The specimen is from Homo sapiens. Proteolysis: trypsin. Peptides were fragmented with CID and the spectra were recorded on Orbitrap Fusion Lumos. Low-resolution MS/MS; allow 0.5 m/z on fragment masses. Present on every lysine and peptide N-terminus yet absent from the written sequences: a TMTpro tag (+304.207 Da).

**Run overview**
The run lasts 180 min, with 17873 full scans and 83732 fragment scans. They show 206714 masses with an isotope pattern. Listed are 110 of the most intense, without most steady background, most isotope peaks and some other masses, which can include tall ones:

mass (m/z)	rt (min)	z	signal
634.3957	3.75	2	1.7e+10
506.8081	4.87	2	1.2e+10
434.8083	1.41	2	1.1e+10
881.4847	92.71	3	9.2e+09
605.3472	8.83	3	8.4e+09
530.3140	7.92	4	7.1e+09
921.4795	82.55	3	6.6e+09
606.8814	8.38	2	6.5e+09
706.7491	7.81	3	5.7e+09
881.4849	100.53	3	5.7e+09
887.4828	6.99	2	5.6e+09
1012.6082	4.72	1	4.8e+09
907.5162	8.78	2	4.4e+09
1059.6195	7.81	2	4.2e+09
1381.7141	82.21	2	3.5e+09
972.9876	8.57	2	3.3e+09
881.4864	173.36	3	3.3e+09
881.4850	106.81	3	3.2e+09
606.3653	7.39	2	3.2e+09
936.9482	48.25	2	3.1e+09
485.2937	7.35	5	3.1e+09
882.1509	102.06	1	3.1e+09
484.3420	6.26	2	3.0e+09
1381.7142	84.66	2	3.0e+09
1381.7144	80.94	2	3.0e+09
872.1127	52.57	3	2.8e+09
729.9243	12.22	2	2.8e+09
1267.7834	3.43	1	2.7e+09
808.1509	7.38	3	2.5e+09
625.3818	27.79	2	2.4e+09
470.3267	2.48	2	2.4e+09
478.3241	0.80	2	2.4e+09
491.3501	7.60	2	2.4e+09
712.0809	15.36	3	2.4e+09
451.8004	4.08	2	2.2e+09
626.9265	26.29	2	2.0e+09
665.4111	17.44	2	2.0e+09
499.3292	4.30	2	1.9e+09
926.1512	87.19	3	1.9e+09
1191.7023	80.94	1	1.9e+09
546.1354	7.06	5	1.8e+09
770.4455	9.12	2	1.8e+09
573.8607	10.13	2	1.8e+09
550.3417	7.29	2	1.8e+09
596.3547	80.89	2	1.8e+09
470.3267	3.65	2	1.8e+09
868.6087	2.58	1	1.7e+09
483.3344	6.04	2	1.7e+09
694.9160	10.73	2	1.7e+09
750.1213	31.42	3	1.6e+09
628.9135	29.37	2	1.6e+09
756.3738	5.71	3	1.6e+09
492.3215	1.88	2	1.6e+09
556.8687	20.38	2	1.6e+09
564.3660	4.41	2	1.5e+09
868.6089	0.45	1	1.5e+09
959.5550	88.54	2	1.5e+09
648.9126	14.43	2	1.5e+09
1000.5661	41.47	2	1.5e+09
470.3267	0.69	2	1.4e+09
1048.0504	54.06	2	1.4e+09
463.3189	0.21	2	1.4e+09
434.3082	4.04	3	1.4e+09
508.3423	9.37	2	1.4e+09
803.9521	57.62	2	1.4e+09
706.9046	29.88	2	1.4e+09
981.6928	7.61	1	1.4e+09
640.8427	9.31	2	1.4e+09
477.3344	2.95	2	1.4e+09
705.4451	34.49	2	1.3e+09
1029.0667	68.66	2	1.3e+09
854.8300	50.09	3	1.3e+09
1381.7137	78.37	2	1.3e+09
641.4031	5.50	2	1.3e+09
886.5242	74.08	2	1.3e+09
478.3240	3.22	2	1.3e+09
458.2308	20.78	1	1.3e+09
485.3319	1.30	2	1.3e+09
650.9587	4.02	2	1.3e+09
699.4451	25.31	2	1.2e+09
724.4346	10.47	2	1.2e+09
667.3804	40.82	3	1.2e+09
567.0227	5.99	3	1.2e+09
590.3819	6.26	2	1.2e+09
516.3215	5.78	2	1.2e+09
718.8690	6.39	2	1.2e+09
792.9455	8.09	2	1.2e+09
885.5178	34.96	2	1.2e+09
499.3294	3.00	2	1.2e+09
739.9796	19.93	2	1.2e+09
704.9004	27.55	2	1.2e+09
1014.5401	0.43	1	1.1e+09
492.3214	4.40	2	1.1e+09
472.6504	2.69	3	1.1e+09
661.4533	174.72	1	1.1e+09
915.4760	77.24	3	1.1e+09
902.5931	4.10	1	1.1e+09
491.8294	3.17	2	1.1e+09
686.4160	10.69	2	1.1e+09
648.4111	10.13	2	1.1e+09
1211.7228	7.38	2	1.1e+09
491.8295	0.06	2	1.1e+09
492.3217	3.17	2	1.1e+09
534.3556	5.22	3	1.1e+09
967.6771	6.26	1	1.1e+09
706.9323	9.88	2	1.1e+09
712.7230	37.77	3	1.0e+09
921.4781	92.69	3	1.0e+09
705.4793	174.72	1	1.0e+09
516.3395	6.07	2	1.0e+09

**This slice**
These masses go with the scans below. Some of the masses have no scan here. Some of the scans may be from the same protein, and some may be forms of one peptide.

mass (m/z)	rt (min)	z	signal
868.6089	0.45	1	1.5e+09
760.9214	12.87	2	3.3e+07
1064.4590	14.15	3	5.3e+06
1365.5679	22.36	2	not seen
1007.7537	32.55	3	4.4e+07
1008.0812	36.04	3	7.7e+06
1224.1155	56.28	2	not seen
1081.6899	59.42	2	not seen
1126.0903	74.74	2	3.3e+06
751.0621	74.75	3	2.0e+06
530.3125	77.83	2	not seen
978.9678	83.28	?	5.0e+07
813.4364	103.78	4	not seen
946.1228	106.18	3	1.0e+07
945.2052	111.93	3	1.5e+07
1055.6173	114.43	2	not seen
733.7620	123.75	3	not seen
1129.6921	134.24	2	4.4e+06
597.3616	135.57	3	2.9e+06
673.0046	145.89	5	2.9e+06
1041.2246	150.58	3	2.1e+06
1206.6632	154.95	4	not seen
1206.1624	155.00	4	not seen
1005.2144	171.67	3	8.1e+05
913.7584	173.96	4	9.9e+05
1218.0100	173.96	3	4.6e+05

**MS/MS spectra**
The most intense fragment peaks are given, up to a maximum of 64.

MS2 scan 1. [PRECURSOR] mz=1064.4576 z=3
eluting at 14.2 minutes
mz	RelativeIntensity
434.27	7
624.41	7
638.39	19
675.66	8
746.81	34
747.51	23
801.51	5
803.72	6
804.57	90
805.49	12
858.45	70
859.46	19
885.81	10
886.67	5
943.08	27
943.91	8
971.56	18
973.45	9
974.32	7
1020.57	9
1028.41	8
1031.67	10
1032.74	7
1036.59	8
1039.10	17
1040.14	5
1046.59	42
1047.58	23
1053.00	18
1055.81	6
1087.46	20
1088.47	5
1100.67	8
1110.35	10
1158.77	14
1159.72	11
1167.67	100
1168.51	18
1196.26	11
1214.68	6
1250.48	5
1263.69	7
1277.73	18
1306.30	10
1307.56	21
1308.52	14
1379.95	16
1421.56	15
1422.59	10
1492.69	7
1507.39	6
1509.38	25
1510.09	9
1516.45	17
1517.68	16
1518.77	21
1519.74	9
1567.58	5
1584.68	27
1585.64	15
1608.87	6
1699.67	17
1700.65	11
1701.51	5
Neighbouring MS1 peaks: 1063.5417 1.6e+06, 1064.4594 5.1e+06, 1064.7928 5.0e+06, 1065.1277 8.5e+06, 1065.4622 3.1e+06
Labelled peaks: 434.27 y4; 638.39 y6 +GF; 801.51 y7 +Y; 858.45 y8 +G; 973.45 y9 +D; 1087.46 y10 +N; 1250.48 y11 +Y; 1307.56 y12 +G; 1421.56 y13 +N; 1584.68 y14 +Y; 1699.67 y15 +D; 1046.59 y19²⁺; 1100.67 b8; 1214.68 b10 +GG; 1492.69 b12 +YD; 746.81 b12²⁺; 804.57 b13²⁺ +D; 885.81 b14²⁺ +Y; 943.08 b15²⁺ +N; 971.56 b16²⁺ +G; 1053.00 b17²⁺ +Y; 1110.35 b18²⁺ +N; 1167.67 b19²⁺ +D; 1196.26 b20²⁺ +G; 1277.73 b21²⁺ +Y; 1306.30 b22²⁺ +G; 1379.95 b23²⁺ +F; 1509.38 b26²⁺ +GSD; 1567.58 y14-NH3; 1158.77 b19-H2O²⁺; 859.46 y8 M+1; 974.32 y9 M+1; 1088.47 y10 M+1; 1308.52 y12 M+1; 1422.59 y13 M+1; 1585.64 y14 M+1; 1700.65 y15 M+1
Candidate peptides:
1. R[Methyl]GAYGGGYGGYDDYNGYNDGYGFGSDR, 0.80
Source protein: Heterogeneous nuclear ribonucleoprotein H (HNRNPH1, P31943), if the peptide is right

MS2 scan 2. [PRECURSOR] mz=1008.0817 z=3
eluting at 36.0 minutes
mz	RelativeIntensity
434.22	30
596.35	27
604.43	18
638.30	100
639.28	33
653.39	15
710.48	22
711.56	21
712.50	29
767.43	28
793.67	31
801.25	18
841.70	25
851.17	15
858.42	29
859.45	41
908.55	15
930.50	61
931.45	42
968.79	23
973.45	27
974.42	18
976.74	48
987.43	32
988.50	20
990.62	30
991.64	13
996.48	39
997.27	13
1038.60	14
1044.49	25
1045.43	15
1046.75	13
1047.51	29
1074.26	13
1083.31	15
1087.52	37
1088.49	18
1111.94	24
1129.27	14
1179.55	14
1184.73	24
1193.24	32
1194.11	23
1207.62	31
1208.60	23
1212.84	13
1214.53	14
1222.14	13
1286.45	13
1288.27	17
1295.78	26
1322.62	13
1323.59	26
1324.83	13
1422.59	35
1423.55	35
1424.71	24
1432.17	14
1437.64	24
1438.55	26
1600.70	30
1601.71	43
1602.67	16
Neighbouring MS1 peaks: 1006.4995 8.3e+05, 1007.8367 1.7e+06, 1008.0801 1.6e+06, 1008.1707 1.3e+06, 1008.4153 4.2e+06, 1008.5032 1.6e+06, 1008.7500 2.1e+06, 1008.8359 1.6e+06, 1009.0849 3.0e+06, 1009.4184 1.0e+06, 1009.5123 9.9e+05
Labelled peaks: 434.22 y4; 638.30 y6 +GF; 858.42 y8 +GY; 973.45 y9 +D; 1087.52 y10 +N; 1422.59 y13 +N[Deamidated]GY; 793.67 y14²⁺ +Y; 851.17 y15²⁺ +D; 908.55 y16²⁺ +D; 1295.78 y24²⁺; 596.35 b3 +GAY; 653.39 b4 +G; 710.48 b5 +G; 767.43 b6 +G; 930.50 b7 +Y; 987.43 b8 +G; 1044.49 b9 +G; 1207.62 b10 +Y; 604.43 b10²⁺; 1322.62 b11 +D; 1437.64 b12 +D; 1600.70 b13 +Y; 1083.31 b18²⁺; 1111.94 b19²⁺ +G; 1193.24 b20²⁺ +Y; 1323.59 b23²⁺ +GFG; 801.25 y7 or b13²⁺; 639.28 y6 M+1; 931.45 b7 M+1; 974.42 y9 M+1; 988.50 b8 M+1; 1045.43 b9 M+1; 1088.49 y10 M+1; 1208.60 b10 M+1; 1423.55 y13 M+1; 1438.55 b12 M+1
Candidate peptides:
1. GAYGGGYGGYDDYN[Deamidated]GYNDGYGFGSDR, 0.80
2. GAYGGGYGGYDDYNGYN[Deamidated]DGYGFGSDR, 0.10
The doubt is over which residue is modified.
Source protein: Heterogeneous nuclear ribonucleoprotein H (HNRNPH1, P31943)

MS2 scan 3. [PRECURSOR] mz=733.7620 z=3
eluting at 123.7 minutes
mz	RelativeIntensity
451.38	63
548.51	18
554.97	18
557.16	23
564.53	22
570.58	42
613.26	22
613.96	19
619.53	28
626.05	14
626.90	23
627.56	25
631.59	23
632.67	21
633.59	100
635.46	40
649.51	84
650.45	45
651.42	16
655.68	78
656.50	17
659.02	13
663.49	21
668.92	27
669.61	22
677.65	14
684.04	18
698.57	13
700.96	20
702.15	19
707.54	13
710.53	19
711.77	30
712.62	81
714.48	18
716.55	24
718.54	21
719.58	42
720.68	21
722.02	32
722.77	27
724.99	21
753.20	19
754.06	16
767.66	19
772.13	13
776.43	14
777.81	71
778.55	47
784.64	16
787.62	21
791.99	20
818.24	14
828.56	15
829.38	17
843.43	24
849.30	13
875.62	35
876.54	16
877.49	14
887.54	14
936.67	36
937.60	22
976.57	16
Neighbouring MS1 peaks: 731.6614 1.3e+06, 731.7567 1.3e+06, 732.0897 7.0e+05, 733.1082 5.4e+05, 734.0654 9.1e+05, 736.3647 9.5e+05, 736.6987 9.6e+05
Labelled peaks: 451.38 y1 +K; 649.51 y3 +PT; 777.81 y4 +Q; 669.61 y9²⁺; 976.57 b6; 570.58 b7²⁺ +Y; 626.90 b8²⁺ +L; 655.68 b9²⁺ +G
Candidate peptides:
1. LEMALNYLGIQPTK, 0.90
Source protein: Syntaxin-binding protein 4 (STXBP4, Q6ZWJ1)

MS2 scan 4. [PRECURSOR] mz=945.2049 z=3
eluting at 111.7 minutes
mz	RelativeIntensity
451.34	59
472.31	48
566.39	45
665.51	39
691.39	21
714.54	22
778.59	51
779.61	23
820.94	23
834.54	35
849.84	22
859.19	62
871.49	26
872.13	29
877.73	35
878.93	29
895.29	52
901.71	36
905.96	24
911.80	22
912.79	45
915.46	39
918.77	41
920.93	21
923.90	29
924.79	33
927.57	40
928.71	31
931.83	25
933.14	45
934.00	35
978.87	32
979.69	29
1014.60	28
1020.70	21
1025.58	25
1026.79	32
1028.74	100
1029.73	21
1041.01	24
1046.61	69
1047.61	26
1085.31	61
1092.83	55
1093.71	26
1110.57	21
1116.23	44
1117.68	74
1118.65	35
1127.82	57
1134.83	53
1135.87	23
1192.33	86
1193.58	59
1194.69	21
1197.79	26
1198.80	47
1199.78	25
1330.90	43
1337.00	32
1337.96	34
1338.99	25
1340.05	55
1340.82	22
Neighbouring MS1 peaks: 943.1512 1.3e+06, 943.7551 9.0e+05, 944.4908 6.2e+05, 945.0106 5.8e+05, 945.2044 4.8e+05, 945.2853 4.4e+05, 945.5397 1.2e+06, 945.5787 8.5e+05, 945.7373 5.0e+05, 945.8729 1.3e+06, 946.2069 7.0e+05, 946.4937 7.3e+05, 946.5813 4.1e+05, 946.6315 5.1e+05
Labelled peaks: 451.34 y1 +K; 566.39 y2 +D; 665.51 y3 +V; 778.59 y4 +L; 877.73 y5 +V; 1092.83 y7 +SQ; 1193.58 y8 +T; 1330.90 y9 +H; 859.19 y13²⁺; 691.39 y17³⁺; 834.54 b5; 1046.61 b7 +LV; 1117.68 b8 +A; 820.94 b13²⁺; 871.49 b14²⁺ +T; 915.46 b15²⁺ +S; 978.87 b16²⁺ +Q; 1028.74 b17²⁺ +V; 1085.31 b18²⁺ +L; 1134.83 b19²⁺ +V; 1192.33 b20²⁺ +D; 905.96 b15-H2O²⁺; 779.61 y4 M+1; 1047.61 b7 M+1; 1093.71 y7 M+1; 1118.65 b8 M+1; 1194.69 y8 M+1
Candidate peptides:
1. EELSALVAPAFAHTSQVLVDK, 0.99
Source protein: Multifunctional protein CAD (CAD, P27708)

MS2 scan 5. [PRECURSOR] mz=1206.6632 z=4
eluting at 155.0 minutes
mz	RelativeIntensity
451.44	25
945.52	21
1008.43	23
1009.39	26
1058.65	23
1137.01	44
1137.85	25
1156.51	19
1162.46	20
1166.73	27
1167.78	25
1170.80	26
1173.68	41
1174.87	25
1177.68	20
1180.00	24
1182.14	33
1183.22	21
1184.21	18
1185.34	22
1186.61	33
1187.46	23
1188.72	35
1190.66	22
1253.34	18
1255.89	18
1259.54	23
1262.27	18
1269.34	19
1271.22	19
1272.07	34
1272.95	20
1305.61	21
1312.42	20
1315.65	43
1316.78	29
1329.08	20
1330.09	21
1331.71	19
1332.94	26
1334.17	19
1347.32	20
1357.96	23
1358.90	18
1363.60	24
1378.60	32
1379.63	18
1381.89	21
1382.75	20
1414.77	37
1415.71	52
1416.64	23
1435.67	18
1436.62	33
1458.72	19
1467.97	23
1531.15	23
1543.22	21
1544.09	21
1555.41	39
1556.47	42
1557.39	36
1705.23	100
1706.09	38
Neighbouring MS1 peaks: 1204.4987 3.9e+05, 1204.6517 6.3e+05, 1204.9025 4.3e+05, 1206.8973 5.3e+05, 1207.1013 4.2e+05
Labelled peaks: 451.44 y1 +K; 1008.43 y6; 1329.08 y14²⁺; 1378.60 y15²⁺ +V; 1435.67 y16²⁺ +D; 1137.01 y21³⁺; 945.52 b5; 1058.65 b6 +L; 1186.61 b7 +Q; 1315.65 b8 +E; 1414.77 b9 +V; 1381.89 b27³⁺; 1272.07 b24³⁺ or y13²⁺; 1543.22 y18²⁺ or b21-H2O²⁺; 1187.46 b7 M+1; 1316.78 b8 M+1
Candidate peptides:
1. TNFDYLQEVPILTLDVNEDFKDKYESLVEK selected as M+2, 0.55
2. TNFDYLQEVPILTLDVN[Deamidated]EDFKDKYESLVEK selected as M+1, 0.35
Deamidation and a 13C precursor both add about 1 Da.
Source protein: Deoxycytidine kinase (DCK, P27707)

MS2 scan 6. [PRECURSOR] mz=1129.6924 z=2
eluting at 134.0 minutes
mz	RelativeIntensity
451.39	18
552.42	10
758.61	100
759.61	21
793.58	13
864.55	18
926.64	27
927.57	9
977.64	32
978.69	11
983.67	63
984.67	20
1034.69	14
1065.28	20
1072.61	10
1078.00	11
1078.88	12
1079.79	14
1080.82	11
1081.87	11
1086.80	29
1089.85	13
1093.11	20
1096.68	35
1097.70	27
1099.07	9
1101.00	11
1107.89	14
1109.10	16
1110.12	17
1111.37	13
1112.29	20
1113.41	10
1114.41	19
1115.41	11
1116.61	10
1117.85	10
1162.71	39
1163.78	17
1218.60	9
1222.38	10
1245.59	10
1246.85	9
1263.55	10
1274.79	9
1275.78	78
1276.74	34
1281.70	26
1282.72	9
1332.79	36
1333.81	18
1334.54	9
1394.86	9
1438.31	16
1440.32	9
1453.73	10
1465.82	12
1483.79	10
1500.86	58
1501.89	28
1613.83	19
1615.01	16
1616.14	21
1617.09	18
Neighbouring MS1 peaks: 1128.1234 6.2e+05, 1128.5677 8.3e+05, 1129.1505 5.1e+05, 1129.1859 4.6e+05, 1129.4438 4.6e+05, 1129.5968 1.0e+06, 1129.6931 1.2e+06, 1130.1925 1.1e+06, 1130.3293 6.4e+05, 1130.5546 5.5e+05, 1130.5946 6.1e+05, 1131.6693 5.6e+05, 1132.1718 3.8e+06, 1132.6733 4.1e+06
Labelled peaks: 451.39 y1 +K; 758.61 y4 +PPL; 926.64 y6 +PA; 983.67 y7 +G; 1096.68 y8 +I; 1281.70 y10 +GQ; 1394.86 y11 +L; 1465.82 y12 +A; 793.58 b4; 864.55 b5 +A; 977.64 b6 +L; 1034.69 b7 +G; 1162.71 b8 +Q; 1275.78 b9 +I; 1332.79 b10 +G; 1500.86 b12 +PA; 1483.79 b12-NH3; 759.61 y4 M+1; 927.57 y6 M+1; 978.69 b6 M+1; 984.67 y7 M+1; 1097.70 y8 M+1; 1163.78 b8 M+1; 1276.74 b9 M+1; 1282.72 y10 M+1; 1333.81 b10 M+1; 1501.89 b12 M+1
Candidate peptides:
1. LFVEALGQIGPAPPLK, 0.99
Source protein: Multifunctional protein CAD (CAD, P27708)

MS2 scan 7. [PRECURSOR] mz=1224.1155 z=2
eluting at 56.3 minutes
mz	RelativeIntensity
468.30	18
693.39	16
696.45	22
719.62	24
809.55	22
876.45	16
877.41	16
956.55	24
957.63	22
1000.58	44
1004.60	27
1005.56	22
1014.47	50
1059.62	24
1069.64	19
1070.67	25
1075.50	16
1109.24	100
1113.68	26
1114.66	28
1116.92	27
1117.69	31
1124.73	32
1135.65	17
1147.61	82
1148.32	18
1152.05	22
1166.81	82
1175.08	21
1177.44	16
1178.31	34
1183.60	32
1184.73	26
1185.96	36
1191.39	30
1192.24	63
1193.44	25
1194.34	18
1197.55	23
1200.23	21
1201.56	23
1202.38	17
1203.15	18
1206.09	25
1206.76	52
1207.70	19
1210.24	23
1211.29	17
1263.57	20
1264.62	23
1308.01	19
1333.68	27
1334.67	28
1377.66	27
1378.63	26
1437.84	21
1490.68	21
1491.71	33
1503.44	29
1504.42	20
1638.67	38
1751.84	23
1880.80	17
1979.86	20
Labelled peaks: 876.45 y8; 1004.60 y10 +GA; 1075.50 y11 +A; 1263.57 y13 +ST; 1491.71 y15 +LN[Deamidated]; 1638.67 y16 +F; 1751.84 y17 +L; 1880.80 y18 +E; 1979.86 y19 +V; 468.30 b1 +Y; 696.45 b3 +VE; 809.55 b4 +L; 956.55 b5 +F; 1069.64 b6 +L; 1166.81 b7-H2O; 1005.56 y10 M+1
Candidate peptides:
1. YVELFLN[Deamidated]STAGASGGAYEHR, 0.45
Source protein: Heterogeneous nuclear ribonucleoprotein H (HNRNPH1, P31943), if the peptide is right

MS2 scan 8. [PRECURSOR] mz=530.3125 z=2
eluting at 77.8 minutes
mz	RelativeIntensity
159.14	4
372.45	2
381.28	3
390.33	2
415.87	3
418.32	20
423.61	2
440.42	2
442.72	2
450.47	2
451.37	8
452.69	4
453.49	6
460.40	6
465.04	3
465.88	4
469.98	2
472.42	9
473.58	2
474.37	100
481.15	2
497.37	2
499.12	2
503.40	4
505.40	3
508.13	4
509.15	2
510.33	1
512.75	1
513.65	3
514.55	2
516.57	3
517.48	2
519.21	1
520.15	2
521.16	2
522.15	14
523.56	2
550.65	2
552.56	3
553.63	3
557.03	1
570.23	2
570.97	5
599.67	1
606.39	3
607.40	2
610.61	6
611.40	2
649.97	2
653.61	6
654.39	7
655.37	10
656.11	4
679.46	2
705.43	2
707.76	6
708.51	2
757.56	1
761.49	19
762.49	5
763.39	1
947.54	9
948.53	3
Labelled peaks: -
Candidate peptides: unidentified

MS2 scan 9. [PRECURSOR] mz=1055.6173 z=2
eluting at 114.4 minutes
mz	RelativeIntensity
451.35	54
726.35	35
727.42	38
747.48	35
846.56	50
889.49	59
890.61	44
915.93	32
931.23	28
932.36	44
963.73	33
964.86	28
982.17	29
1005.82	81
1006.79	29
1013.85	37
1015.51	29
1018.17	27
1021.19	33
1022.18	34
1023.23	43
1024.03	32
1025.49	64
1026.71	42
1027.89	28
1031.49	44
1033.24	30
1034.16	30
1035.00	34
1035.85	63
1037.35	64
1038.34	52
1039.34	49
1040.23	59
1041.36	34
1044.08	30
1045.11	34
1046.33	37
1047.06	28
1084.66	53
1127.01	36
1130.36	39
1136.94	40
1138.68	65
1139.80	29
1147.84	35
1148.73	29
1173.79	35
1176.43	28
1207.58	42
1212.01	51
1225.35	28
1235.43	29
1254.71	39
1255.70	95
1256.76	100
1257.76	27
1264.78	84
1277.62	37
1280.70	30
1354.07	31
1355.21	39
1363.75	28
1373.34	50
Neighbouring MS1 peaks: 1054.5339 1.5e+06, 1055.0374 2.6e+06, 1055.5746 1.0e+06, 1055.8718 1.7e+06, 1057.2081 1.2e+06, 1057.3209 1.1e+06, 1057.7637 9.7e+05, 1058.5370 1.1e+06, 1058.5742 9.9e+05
Labelled peaks: 451.35 y1 +K; 963.73 y6; 1207.58 y8 +PF; 1264.78 y9 +G; 1363.75 y10 +V; 747.48 b4; 846.56 b5 +V; 1147.84 b8 +GPF; 1148.73 b8 M+1
Candidate peptides:
1. ELSLVGPFPGLNMK, 0.90
Source protein: Probable serine carboxypeptidase CPVL (CPVL, Q9H3G5)

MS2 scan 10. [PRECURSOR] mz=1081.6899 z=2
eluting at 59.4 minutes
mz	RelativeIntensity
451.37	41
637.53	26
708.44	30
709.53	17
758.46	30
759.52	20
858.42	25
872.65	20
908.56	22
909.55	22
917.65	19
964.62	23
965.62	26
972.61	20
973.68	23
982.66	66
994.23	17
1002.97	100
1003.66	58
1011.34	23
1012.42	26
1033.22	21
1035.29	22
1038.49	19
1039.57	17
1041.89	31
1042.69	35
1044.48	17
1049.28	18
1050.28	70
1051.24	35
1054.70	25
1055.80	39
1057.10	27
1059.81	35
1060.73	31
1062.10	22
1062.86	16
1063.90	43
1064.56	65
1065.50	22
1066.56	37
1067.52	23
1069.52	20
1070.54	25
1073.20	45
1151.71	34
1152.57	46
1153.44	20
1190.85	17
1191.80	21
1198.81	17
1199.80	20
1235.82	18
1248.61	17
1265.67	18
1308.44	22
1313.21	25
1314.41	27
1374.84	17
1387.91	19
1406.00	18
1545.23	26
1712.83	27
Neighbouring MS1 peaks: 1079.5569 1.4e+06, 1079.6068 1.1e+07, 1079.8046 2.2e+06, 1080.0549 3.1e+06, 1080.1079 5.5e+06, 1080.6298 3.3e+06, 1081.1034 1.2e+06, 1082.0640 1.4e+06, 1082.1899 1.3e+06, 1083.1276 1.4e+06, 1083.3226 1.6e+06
Labelled peaks: 451.37 y1 +K; 758.46 y4 +GSY; 972.61 y6 +TI; 1198.81 y8 +LL; 964.62 b3 +KNI; 1190.85 b5 +LL; 1059.81 b4-H2O; 1387.91 b7-NH3
Candidate peptides:
1. KNILLTIGSYK, 0.90
Source protein: Multifunctional protein CAD (CAD, P27708)

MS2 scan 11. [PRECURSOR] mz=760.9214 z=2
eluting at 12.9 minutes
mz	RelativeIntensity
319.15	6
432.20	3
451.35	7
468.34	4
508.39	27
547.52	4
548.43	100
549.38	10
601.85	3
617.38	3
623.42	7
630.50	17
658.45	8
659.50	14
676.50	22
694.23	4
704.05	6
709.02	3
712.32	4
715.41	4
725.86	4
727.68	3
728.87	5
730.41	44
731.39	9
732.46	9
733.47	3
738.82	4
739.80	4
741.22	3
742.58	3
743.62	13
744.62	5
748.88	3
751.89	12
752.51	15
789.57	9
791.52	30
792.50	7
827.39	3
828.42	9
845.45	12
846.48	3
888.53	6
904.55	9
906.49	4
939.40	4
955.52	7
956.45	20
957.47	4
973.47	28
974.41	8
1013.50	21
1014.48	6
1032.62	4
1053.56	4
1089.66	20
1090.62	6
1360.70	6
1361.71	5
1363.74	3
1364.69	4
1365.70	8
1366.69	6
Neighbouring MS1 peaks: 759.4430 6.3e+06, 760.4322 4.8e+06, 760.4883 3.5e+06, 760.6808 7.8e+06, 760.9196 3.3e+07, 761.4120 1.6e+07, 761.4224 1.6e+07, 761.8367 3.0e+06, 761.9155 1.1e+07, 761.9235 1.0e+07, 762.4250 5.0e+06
Labelled peaks: -
Candidate peptides: no confident match

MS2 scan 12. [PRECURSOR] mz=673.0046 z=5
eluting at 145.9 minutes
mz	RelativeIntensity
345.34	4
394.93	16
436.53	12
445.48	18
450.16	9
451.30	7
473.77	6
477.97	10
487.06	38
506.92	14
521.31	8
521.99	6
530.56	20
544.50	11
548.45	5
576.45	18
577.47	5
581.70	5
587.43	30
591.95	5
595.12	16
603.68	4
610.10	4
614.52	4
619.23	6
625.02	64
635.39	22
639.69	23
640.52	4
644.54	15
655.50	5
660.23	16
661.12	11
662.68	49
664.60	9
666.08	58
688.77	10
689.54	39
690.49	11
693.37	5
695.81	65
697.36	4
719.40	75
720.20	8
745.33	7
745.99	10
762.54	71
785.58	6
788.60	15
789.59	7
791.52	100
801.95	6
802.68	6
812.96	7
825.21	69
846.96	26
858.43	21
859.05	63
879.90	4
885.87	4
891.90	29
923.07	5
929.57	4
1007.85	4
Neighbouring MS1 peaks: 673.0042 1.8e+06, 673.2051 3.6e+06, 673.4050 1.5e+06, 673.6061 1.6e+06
Labelled peaks: 625.02 y11³⁺; 662.68 y12³⁺ +L; 695.81 y13³⁺ +V; 719.40 y14³⁺ +A; 762.54 y15³⁺ +E; 791.52 y16³⁺ +S; 825.21 y17³⁺ +T; 891.90 y19³⁺ +VT; 576.45 b3 +TGI; 689.54 b4 +I; 788.60 b5 +V; 1007.85 b17²⁺; 445.48 b2-H2O or b6²⁺; 577.47 b3 M+1; 690.49 b4 M+1; 789.59 b5 M+1
Candidate peptides:
1. TGIIVTTSEAVLLQLVADKDHPK, 0.99
Source protein: Isochorismatase domain-containing protein 1 (ISOC1, Q96CN7)

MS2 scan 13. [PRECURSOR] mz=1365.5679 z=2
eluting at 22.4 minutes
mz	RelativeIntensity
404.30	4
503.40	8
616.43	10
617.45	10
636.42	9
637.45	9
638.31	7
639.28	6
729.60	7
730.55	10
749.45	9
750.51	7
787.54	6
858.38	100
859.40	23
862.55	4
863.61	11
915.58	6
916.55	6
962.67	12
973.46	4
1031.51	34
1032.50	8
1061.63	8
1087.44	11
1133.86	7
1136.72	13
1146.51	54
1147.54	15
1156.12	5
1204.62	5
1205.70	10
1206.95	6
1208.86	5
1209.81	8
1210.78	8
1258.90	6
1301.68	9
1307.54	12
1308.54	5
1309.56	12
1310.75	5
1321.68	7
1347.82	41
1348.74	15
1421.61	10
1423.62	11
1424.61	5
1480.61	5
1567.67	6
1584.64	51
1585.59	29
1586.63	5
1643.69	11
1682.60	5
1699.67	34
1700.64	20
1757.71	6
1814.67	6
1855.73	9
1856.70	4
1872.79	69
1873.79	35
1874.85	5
Labelled peaks: 638.31 y6; 858.38 y8 +GY; 973.46 y9 +D; 1087.44 y10 +N; 1307.54 y12 +GY; 1421.61 y13 +N; 1584.64 y14 +Y; 1699.67 y15 +D; 1814.67 y16 +D; 1031.51 b8; 1146.51 b9 +D; 1309.56 b10 +Y; 1423.62 b11 +N; 1480.61 b12 +G; 1643.69 b13 +Y; 1757.71 b14 +N; 1872.79 b15 +D; 1567.67 y14-NH3; 1682.60 y15-NH3; 1855.73 b15-NH3; 859.40 y8 M+1; 1032.50 b8 M+1; 1147.54 b9 M+1; 1308.54 y12 M+1; 1310.75 b10 M+1; 1424.61 b11 M+1; 1585.59 y14 M+1; 1700.64 y15 M+1; 1856.70 b15-NH3 M+1; 1873.79 b15 M+1
Candidate peptides:
1. GGGYGGYDDYNGYNDGYGFGSDR, 0.99
Source protein: Heterogeneous nuclear ribonucleoprotein H (HNRNPH1, P31943)

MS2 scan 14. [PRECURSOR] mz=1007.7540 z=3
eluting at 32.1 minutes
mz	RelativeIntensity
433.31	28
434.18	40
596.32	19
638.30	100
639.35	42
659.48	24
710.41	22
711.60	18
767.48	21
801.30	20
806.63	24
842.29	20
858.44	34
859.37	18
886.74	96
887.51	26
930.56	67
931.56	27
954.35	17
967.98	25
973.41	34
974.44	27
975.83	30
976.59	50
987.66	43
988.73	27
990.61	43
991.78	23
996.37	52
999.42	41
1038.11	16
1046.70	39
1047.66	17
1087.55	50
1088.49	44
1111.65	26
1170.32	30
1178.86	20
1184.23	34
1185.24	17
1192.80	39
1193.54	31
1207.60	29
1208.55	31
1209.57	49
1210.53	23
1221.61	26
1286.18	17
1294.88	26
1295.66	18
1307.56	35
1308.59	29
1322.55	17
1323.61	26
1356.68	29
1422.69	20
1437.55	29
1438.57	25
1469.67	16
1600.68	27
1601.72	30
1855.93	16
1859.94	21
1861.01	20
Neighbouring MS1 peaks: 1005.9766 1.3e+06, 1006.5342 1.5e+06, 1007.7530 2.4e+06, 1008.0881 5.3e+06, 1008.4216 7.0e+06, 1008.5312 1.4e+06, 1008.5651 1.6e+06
Against scan 13, the neutral mass is about 291.12 Da heavier. Shared peaks include scan 13's y6, y8, y9, y10 and y12. Shifted by that mass: that scan's b8 to 1322.55 (b11 here), b9 to 1437.55 (b12 here), b10 to 1600.68 (b13 here).
Labelled peaks: 434.18 y4; 638.30 y6 +GF; 801.30 y7 +Y; 858.44 y8 +G; 973.41 y9 +D; 1087.55 y10 +N; 1307.56 y12 +GY; 1046.70 y19²⁺; 433.31 b2 +GA; 596.32 b3 +Y; 710.41 b5 +GG; 767.48 b6 +G; 930.56 b7 +Y; 987.66 b8 +G; 1207.60 b10 +GY; 1322.55 b11 +D; 1437.55 b12 +D; 1600.68 b13 +Y; 886.74 b15²⁺ +NG; 967.98 b16²⁺ +Y; 1192.80 b20²⁺; 1294.88 b22²⁺ or y24²⁺; 639.35 y6 M+1; 859.37 y8 M+1; 931.56 b7 M+1; 988.73 b8 M+1; 1308.59 y12 M+1; 1438.57 b12 M+1; 1601.72 b13 M+1
Candidate peptides:
1. GAYGGGYGGYDDYNGYNDGYGFGSDR, 0.99
Source protein: Heterogeneous nuclear ribonucleoprotein H (HNRNPH1, P31943)

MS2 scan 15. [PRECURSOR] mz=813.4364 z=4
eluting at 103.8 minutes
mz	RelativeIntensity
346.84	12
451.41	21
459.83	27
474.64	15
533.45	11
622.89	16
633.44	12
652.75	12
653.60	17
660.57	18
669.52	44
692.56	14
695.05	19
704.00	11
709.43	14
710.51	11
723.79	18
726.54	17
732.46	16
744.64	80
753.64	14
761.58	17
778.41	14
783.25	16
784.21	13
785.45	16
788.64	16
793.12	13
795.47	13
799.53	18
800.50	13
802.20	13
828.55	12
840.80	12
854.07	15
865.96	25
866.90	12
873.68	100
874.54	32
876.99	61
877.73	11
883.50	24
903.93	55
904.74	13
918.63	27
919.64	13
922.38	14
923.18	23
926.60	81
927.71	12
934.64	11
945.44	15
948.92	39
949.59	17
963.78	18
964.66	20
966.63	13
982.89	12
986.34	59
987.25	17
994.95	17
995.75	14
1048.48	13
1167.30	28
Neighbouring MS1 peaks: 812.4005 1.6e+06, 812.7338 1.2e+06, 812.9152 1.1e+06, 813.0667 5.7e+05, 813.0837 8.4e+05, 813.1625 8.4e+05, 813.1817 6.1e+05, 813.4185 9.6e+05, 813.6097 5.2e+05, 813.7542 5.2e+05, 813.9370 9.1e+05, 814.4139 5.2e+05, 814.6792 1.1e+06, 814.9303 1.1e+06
Labelled peaks: 451.41 y1 +K; 692.56 y4 +PGS; 346.84 y4²⁺; 918.63 y6 +PE; 533.45 y7²⁺ +F; 873.68 y13²⁺; 923.18 y14²⁺ +V; 966.63 y15²⁺ +S; 994.95 y16²⁺ +G; 778.41 b5; 704.00 b13²⁺; 753.64 b14²⁺ +V; 802.20 b15²⁺ +P; 1167.30 b21²⁺; 744.64 b14-H2O²⁺; 919.64 y6 M+1
Candidate peptides:
1. VVGSMPTAGSAGSVPENLNLFPEPGSK, 0.90
Source protein: Stromal membrane-associated protein 2 (SMAP2, Q8WU79)

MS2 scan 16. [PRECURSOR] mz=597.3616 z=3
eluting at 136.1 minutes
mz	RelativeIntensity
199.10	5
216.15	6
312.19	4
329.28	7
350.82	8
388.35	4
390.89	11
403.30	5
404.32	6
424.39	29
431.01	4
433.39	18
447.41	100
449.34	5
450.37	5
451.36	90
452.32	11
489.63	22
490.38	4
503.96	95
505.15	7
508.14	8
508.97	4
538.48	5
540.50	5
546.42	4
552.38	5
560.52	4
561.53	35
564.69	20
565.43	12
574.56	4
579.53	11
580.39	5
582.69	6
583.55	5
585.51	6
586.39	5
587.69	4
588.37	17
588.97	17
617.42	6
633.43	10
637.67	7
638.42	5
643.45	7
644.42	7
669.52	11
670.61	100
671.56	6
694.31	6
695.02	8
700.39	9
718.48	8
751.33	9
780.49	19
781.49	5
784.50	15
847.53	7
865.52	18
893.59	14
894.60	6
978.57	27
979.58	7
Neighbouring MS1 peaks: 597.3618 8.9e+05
Labelled peaks: 451.36 y1 +K; 669.52 y3 +AF; 784.50 y4 +D; 449.34 y5²⁺ +I; 579.53 y7²⁺ +FI; 643.45 y8²⁺ +Q; 700.39 y9²⁺ +L; 633.43 b3 +SLQ; 780.49 b4 +F; 390.89 b4²⁺; 893.59 b5 +I; 447.41 b5²⁺; 503.96 b6²⁺ +I; 561.53 b7²⁺ +D; 670.61 b9²⁺ +AF; 433.39 y1-H2O; 552.38 b7-H2O²⁺; 452.32 y1 M+1; 781.49 b4 M+1; 894.60 b5 M+1
Candidate peptides:
1. SLQFIIDAFK, 0.99
Source protein: Pumilio homolog 1 (PUM1, Q14671) (or a close relative)

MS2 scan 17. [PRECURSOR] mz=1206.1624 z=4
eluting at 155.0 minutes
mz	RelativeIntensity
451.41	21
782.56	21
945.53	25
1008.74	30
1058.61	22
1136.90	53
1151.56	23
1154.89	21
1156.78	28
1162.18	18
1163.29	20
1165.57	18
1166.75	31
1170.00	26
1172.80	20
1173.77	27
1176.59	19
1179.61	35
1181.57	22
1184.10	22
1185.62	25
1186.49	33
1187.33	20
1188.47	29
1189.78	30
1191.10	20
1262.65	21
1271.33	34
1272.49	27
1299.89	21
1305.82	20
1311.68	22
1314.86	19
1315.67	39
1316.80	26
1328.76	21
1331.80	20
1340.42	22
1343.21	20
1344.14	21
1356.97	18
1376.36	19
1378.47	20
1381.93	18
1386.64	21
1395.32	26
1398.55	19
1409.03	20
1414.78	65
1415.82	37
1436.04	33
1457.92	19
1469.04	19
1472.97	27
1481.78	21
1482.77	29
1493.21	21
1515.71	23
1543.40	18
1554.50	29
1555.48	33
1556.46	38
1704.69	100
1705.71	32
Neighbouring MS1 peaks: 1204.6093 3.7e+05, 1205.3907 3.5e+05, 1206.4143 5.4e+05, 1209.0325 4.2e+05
Labelled peaks: 451.41 y1 +K; 1008.74 y6; 1328.76 y14²⁺; 1378.47 y15²⁺ +V; 1436.04 y16²⁺ +D; 1704.69 y21²⁺; 1136.90 y21³⁺; 1170.00 y22³⁺ +V; 1472.97 y29³⁺; 782.56 b4; 945.53 b5 +Y; 1058.61 b6 +L; 1186.49 b7 +Q; 1315.67 b8 +E; 1414.78 b9 +V; 1262.65 b19²⁺; 1381.93 b27³⁺; 1457.92 b29³⁺ +VE; 1187.33 b7 M+1; 1316.80 b8 M+1; 1415.82 b9 M+1
Candidate peptides:
1. TNFDYLQEVPILTLDVNEDFKDKYESLVEK, 0.99
Source protein: Deoxycytidine kinase (DCK, P27707)

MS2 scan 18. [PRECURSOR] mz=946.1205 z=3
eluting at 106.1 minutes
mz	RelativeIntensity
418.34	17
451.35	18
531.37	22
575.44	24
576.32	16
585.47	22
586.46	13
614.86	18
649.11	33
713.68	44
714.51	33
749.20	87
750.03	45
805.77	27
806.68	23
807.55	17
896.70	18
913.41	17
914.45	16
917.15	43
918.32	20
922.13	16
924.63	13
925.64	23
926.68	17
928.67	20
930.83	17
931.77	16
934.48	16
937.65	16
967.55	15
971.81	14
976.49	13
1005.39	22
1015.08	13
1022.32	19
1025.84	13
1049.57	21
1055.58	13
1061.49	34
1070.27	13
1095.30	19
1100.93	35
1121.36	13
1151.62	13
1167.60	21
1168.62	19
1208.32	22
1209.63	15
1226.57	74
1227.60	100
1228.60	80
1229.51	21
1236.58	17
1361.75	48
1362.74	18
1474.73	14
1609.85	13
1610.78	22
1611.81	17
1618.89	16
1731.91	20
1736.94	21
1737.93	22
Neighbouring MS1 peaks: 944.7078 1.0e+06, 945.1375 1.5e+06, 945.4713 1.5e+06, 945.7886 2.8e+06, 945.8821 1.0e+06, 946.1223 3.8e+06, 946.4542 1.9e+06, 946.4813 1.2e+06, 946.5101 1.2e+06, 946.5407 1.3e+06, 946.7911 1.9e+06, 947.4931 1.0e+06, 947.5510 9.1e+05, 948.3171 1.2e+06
Labelled peaks: 913.41 y7; 1226.57 y10 +PDT; 1055.58 b6; 749.20 b10²⁺; 1610.78 b11 +L; 805.77 b11²⁺; 1151.62 b7-NH3; 1611.81 b11 M+1
Candidate peptides:
1. Q[Deamidated]EEFESIEEALPDTDVLYM[Oxidation]TR, 0.40
2. QEEFESIEEALPDTDVLYM[Oxidation]TR selected as M+1, 0.20
Deamidation and a 13C precursor both add about 1 Da.
Source protein: Multifunctional protein CAD (CAD, P27708), if the peptide is right

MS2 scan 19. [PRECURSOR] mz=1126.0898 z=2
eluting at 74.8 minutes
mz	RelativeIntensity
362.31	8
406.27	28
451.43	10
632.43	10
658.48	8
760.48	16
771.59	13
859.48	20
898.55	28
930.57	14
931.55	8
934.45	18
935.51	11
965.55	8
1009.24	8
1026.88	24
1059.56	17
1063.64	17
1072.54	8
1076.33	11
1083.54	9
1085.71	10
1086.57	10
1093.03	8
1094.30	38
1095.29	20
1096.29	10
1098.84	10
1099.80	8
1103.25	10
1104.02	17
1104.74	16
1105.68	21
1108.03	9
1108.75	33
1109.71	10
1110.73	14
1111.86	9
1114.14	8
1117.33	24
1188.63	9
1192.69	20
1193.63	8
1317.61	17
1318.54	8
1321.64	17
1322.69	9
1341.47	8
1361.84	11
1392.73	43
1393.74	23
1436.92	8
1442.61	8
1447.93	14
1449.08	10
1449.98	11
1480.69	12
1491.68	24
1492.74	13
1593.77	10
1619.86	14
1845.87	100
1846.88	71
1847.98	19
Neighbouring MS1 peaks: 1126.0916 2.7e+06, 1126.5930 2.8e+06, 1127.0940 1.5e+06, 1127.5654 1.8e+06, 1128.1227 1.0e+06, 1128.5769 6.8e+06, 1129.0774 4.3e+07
Labelled peaks: 658.48 y5; 771.59 y6 +L; 934.45 y7 +Y; 1063.64 y8 +E; 1192.69 y9 +E; 1321.64 y10 +E; 1392.73 y11 +A; 1491.68 y12 +V; 1619.86 y13 +Q; 1845.87 y15 +PE; 406.27 b1 +T; 632.43 b3 +PE; 760.48 b4 +Q; 859.48 b5 +V; 930.57 b6 +A; 1059.56 b7 +E; 1188.63 b8 +E; 1317.61 b9 +E; 1480.69 b10 +Y; 1593.77 b11 +L; 1117.33 precursor-H2O²⁺; 931.55 b6 M+1; 935.51 y7 M+1; 1193.63 y9 M+1; 1318.54 b9 M+1; 1322.69 y10 M+1; 1393.74 y11 M+1; 1492.74 y12 M+1; 1846.88 y15 M+1
Candidate peptides:
1. TPEQVAEEEYLLQELR, 0.99
Source protein: DNA methyltransferase 1-associated protein 1 (DMAP1, Q9NPF5)

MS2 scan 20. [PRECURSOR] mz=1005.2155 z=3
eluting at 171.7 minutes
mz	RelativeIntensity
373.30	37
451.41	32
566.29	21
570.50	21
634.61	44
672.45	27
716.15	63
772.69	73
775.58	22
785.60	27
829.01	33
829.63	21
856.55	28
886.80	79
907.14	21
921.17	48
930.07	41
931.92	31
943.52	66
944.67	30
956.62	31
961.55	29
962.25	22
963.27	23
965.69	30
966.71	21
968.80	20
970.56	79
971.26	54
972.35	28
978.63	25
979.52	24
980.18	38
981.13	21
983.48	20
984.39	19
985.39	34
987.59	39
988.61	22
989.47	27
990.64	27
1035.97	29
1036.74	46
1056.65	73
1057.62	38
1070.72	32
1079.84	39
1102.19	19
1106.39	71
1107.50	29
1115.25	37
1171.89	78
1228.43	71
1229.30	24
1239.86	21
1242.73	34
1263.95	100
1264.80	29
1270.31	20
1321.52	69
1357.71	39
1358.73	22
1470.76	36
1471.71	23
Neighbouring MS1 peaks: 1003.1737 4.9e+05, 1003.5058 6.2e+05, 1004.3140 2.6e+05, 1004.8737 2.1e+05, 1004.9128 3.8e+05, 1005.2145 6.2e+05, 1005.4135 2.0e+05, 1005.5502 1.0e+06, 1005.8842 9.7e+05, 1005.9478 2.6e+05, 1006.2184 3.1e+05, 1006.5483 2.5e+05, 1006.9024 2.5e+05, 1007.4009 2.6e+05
Labelled peaks: 373.30 y3 +PTR; 672.45 y6 +LAD; 785.60 y7 +L; 856.55 y8 +A; 943.52 y9 +S; 1056.65 y10 +I; 1242.73 y12 +SV; 1357.71 y13 +D; 1470.76 y14 +L; 987.59 y18²⁺; 983.48 b6; 570.50 b8²⁺ +GV; 634.61 b9²⁺ +Q; 716.15 b10²⁺ +Y; 772.69 b11²⁺ +I; 829.01 b12²⁺ +L; 886.80 b13²⁺ +D; 930.07 b14²⁺ +S; 1035.97 b16²⁺ +VI; 1079.84 b17²⁺ +S; 1115.25 b18²⁺ +A; 1171.89 b19²⁺ +L; 1228.43 b20²⁺ +L; 1263.95 b21²⁺ +A; 1321.52 b22²⁺ +D; 978.63 y18-H2O²⁺; 921.17 b14-H2O²⁺; 1070.72 b17-H2O²⁺; 944.67 y9 M+1; 1057.62 y10 M+1; 1358.73 y13 M+1; 1471.71 y14 M+1
Candidate peptides:
1. NDIQHAGVQYILDSVISALLADPTR, 0.99
Source protein: Lysosomal alpha-mannosidase (MAN2B1, O00754)

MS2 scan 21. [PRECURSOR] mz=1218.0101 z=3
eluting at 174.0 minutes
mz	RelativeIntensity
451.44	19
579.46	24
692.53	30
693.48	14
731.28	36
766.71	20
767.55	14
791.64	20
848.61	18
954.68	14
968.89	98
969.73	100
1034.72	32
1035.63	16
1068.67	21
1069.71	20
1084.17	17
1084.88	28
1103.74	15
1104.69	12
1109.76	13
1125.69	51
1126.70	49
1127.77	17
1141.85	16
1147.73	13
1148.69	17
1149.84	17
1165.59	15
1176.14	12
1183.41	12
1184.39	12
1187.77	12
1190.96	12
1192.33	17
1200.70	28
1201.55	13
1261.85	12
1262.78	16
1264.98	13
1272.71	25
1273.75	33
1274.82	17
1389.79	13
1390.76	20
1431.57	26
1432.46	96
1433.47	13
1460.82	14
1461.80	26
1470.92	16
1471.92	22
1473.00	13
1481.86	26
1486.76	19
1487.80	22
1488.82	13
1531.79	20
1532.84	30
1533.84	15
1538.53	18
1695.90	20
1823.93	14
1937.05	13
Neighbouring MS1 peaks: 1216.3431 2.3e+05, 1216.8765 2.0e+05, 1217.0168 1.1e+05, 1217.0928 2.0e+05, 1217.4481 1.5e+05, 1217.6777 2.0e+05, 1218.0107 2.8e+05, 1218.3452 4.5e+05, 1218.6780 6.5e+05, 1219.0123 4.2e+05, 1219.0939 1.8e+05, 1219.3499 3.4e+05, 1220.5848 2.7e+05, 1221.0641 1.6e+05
Labelled peaks: 451.44 y1 +K; 579.46 y2 +Q; 692.53 y3 +I; 791.64 y4 +V; 954.68 y5 +Y; 1068.67 y6 +N; 1125.69 y7 +G; 1272.71 y8 +F; 1486.76 y10 +DV; 1148.69 b7; 1261.85 b8 +L; 1389.79 b9 +Q; 1460.82 b10 +A; 731.28 b10²⁺; 1531.79 b11 +A; 968.89 b14²⁺ +YQL; 1190.96 b18²⁺; 1431.57 b22²⁺; 1471.92 b23-H2O²⁺; 693.48 y3 M+1
Candidate peptides:
1. QLVFNEILQAAYQLMVDVFGNYVIQK, 0.99
Source protein: Pumilio homolog 1 (PUM1, Q14671)

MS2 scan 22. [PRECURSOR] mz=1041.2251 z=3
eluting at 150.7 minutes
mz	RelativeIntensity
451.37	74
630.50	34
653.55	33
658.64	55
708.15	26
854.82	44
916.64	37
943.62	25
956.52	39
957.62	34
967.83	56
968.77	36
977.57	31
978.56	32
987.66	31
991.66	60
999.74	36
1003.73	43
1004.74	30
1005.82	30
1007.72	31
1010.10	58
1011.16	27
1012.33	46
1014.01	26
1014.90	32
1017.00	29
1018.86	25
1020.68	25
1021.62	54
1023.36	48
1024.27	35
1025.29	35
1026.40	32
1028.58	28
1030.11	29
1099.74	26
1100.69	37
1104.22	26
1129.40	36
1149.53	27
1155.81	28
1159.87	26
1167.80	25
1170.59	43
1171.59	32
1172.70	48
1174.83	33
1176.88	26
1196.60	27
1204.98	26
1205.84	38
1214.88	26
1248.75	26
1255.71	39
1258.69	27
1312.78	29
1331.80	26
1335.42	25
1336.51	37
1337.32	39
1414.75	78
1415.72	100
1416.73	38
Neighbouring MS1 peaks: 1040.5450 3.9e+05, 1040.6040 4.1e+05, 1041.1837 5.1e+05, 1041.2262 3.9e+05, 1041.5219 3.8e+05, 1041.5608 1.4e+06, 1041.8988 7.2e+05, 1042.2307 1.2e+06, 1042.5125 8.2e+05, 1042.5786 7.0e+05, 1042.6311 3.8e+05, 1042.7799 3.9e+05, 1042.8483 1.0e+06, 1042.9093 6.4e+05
Against scan 17, the neutral mass is about 1699.97 Da lighter. Recurring here: scan 17's b9 and y1. Moved by the same mass, divided by the ion's charge: that scan's y21²⁺ to 854.82 (y12²⁺ here).
Labelled peaks: 451.37 y1 +K; 956.52 y5; 1170.59 y7 +DV; 854.82 y12²⁺; 1414.75 b9; 708.15 b9²⁺; 1204.98 b18²⁺; 1336.51 b20²⁺ +DF; 1025.29 b15-H2O²⁺; 1171.59 y7 M+1
Candidate peptides:
1. TNFDYLQEVPILTLDVNEDFK, 0.90
Source protein: Deoxycytidine kinase (DCK, P27707)

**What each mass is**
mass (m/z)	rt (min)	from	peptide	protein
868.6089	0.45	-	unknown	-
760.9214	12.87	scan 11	unknown	-
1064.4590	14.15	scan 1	R[Methyl]GAYGGGYGGYDDYNGYNDGYGFGSDR (uncertain)	HNRNPH1, if the peptide is right
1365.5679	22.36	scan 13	GGGYGGYDDYNGYNDGYGFGSDR	HNRNPH1
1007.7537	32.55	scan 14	GAYGGGYGGYDDYNGYNDGYGFGSDR	HNRNPH1
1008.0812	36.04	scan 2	GAYGGGYGGYDDYN[Deamidated]GYNDGYGFGSDR (site uncertain)	HNRNPH1
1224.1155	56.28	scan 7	YVELFLN[Deamidated]STAGASGGAYEHR (only a guess)	HNRNPH1, if the peptide is right
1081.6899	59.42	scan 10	KNILLTIGSYK	CAD
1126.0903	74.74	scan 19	TPEQVAEEEYLLQELR	DMAP1
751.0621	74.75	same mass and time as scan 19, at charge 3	TPEQVAEEEYLLQELR	DMAP1
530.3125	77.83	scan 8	unknown	-
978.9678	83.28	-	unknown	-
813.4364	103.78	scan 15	VVGSMPTAGSAGSVPENLNLFPEPGSK	SMAP2
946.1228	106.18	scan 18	Q[Deamidated]EEFESIEEALPDTDVLYM[Oxidation]TR (only a guess)	CAD, if the peptide is right
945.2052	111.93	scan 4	EELSALVAPAFAHTSQVLVDK	CAD
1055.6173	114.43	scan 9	ELSLVGPFPGLNMK	CPVL
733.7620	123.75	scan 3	LEMALNYLGIQPTK	STXBP4
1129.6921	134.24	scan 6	LFVEALGQIGPAPPLK	CAD
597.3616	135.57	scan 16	SLQFIIDAFK	PUM1 (or a close relative)
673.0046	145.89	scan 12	TGIIVTTSEAVLLQLVADKDHPK	ISOC1
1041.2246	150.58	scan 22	TNFDYLQEVPILTLDVNEDFK	DCK
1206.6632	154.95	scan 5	TNFDYLQEVPILTLDVNEDFKDKYESLVEK selected as M+2 (uncertain)	DCK
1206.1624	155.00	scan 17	TNFDYLQEVPILTLDVNEDFKDKYESLVEK	DCK
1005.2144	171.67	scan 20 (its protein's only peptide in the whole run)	NDIQHAGVQYILDSVISALLADPTR	MAN2B1 (rests on one peptide)
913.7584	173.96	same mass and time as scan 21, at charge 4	QLVFNEILQAAYQLMVDVFGNYVIQK	PUM1
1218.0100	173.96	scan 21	QLVFNEILQAAYQLMVDVFGNYVIQK	PUM1

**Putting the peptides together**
- Scans 2, 13 and 14: 2 peptides of Heterogeneous nuclear ribonucleoprotein H (HNRNPH1, P31943). These scans cover residues 234-259 of its 449 residues. Scans 1 and 7 may belong here too.
- Scans 4, 6 and 10: 3 peptides of Multifunctional protein CAD (CAD, P27708). These scans cover residues 572-592, 1313-1323 and 1435-1450 of its 2225 residues. Scan 18 may belong here too.
- Scans 5, 17 and 22: 2 peptides of Deoxycytidine kinase (DCK, P27707). These scans cover residues 223-252 of its 260 residues.
- Scans 16 and 21: 2 peptides of Pumilio homolog 1 (PUM1, Q14671). These scans cover residues 879-904 and 985-994 of its 1186 residues. 1 of the peptides could also come from a close relative.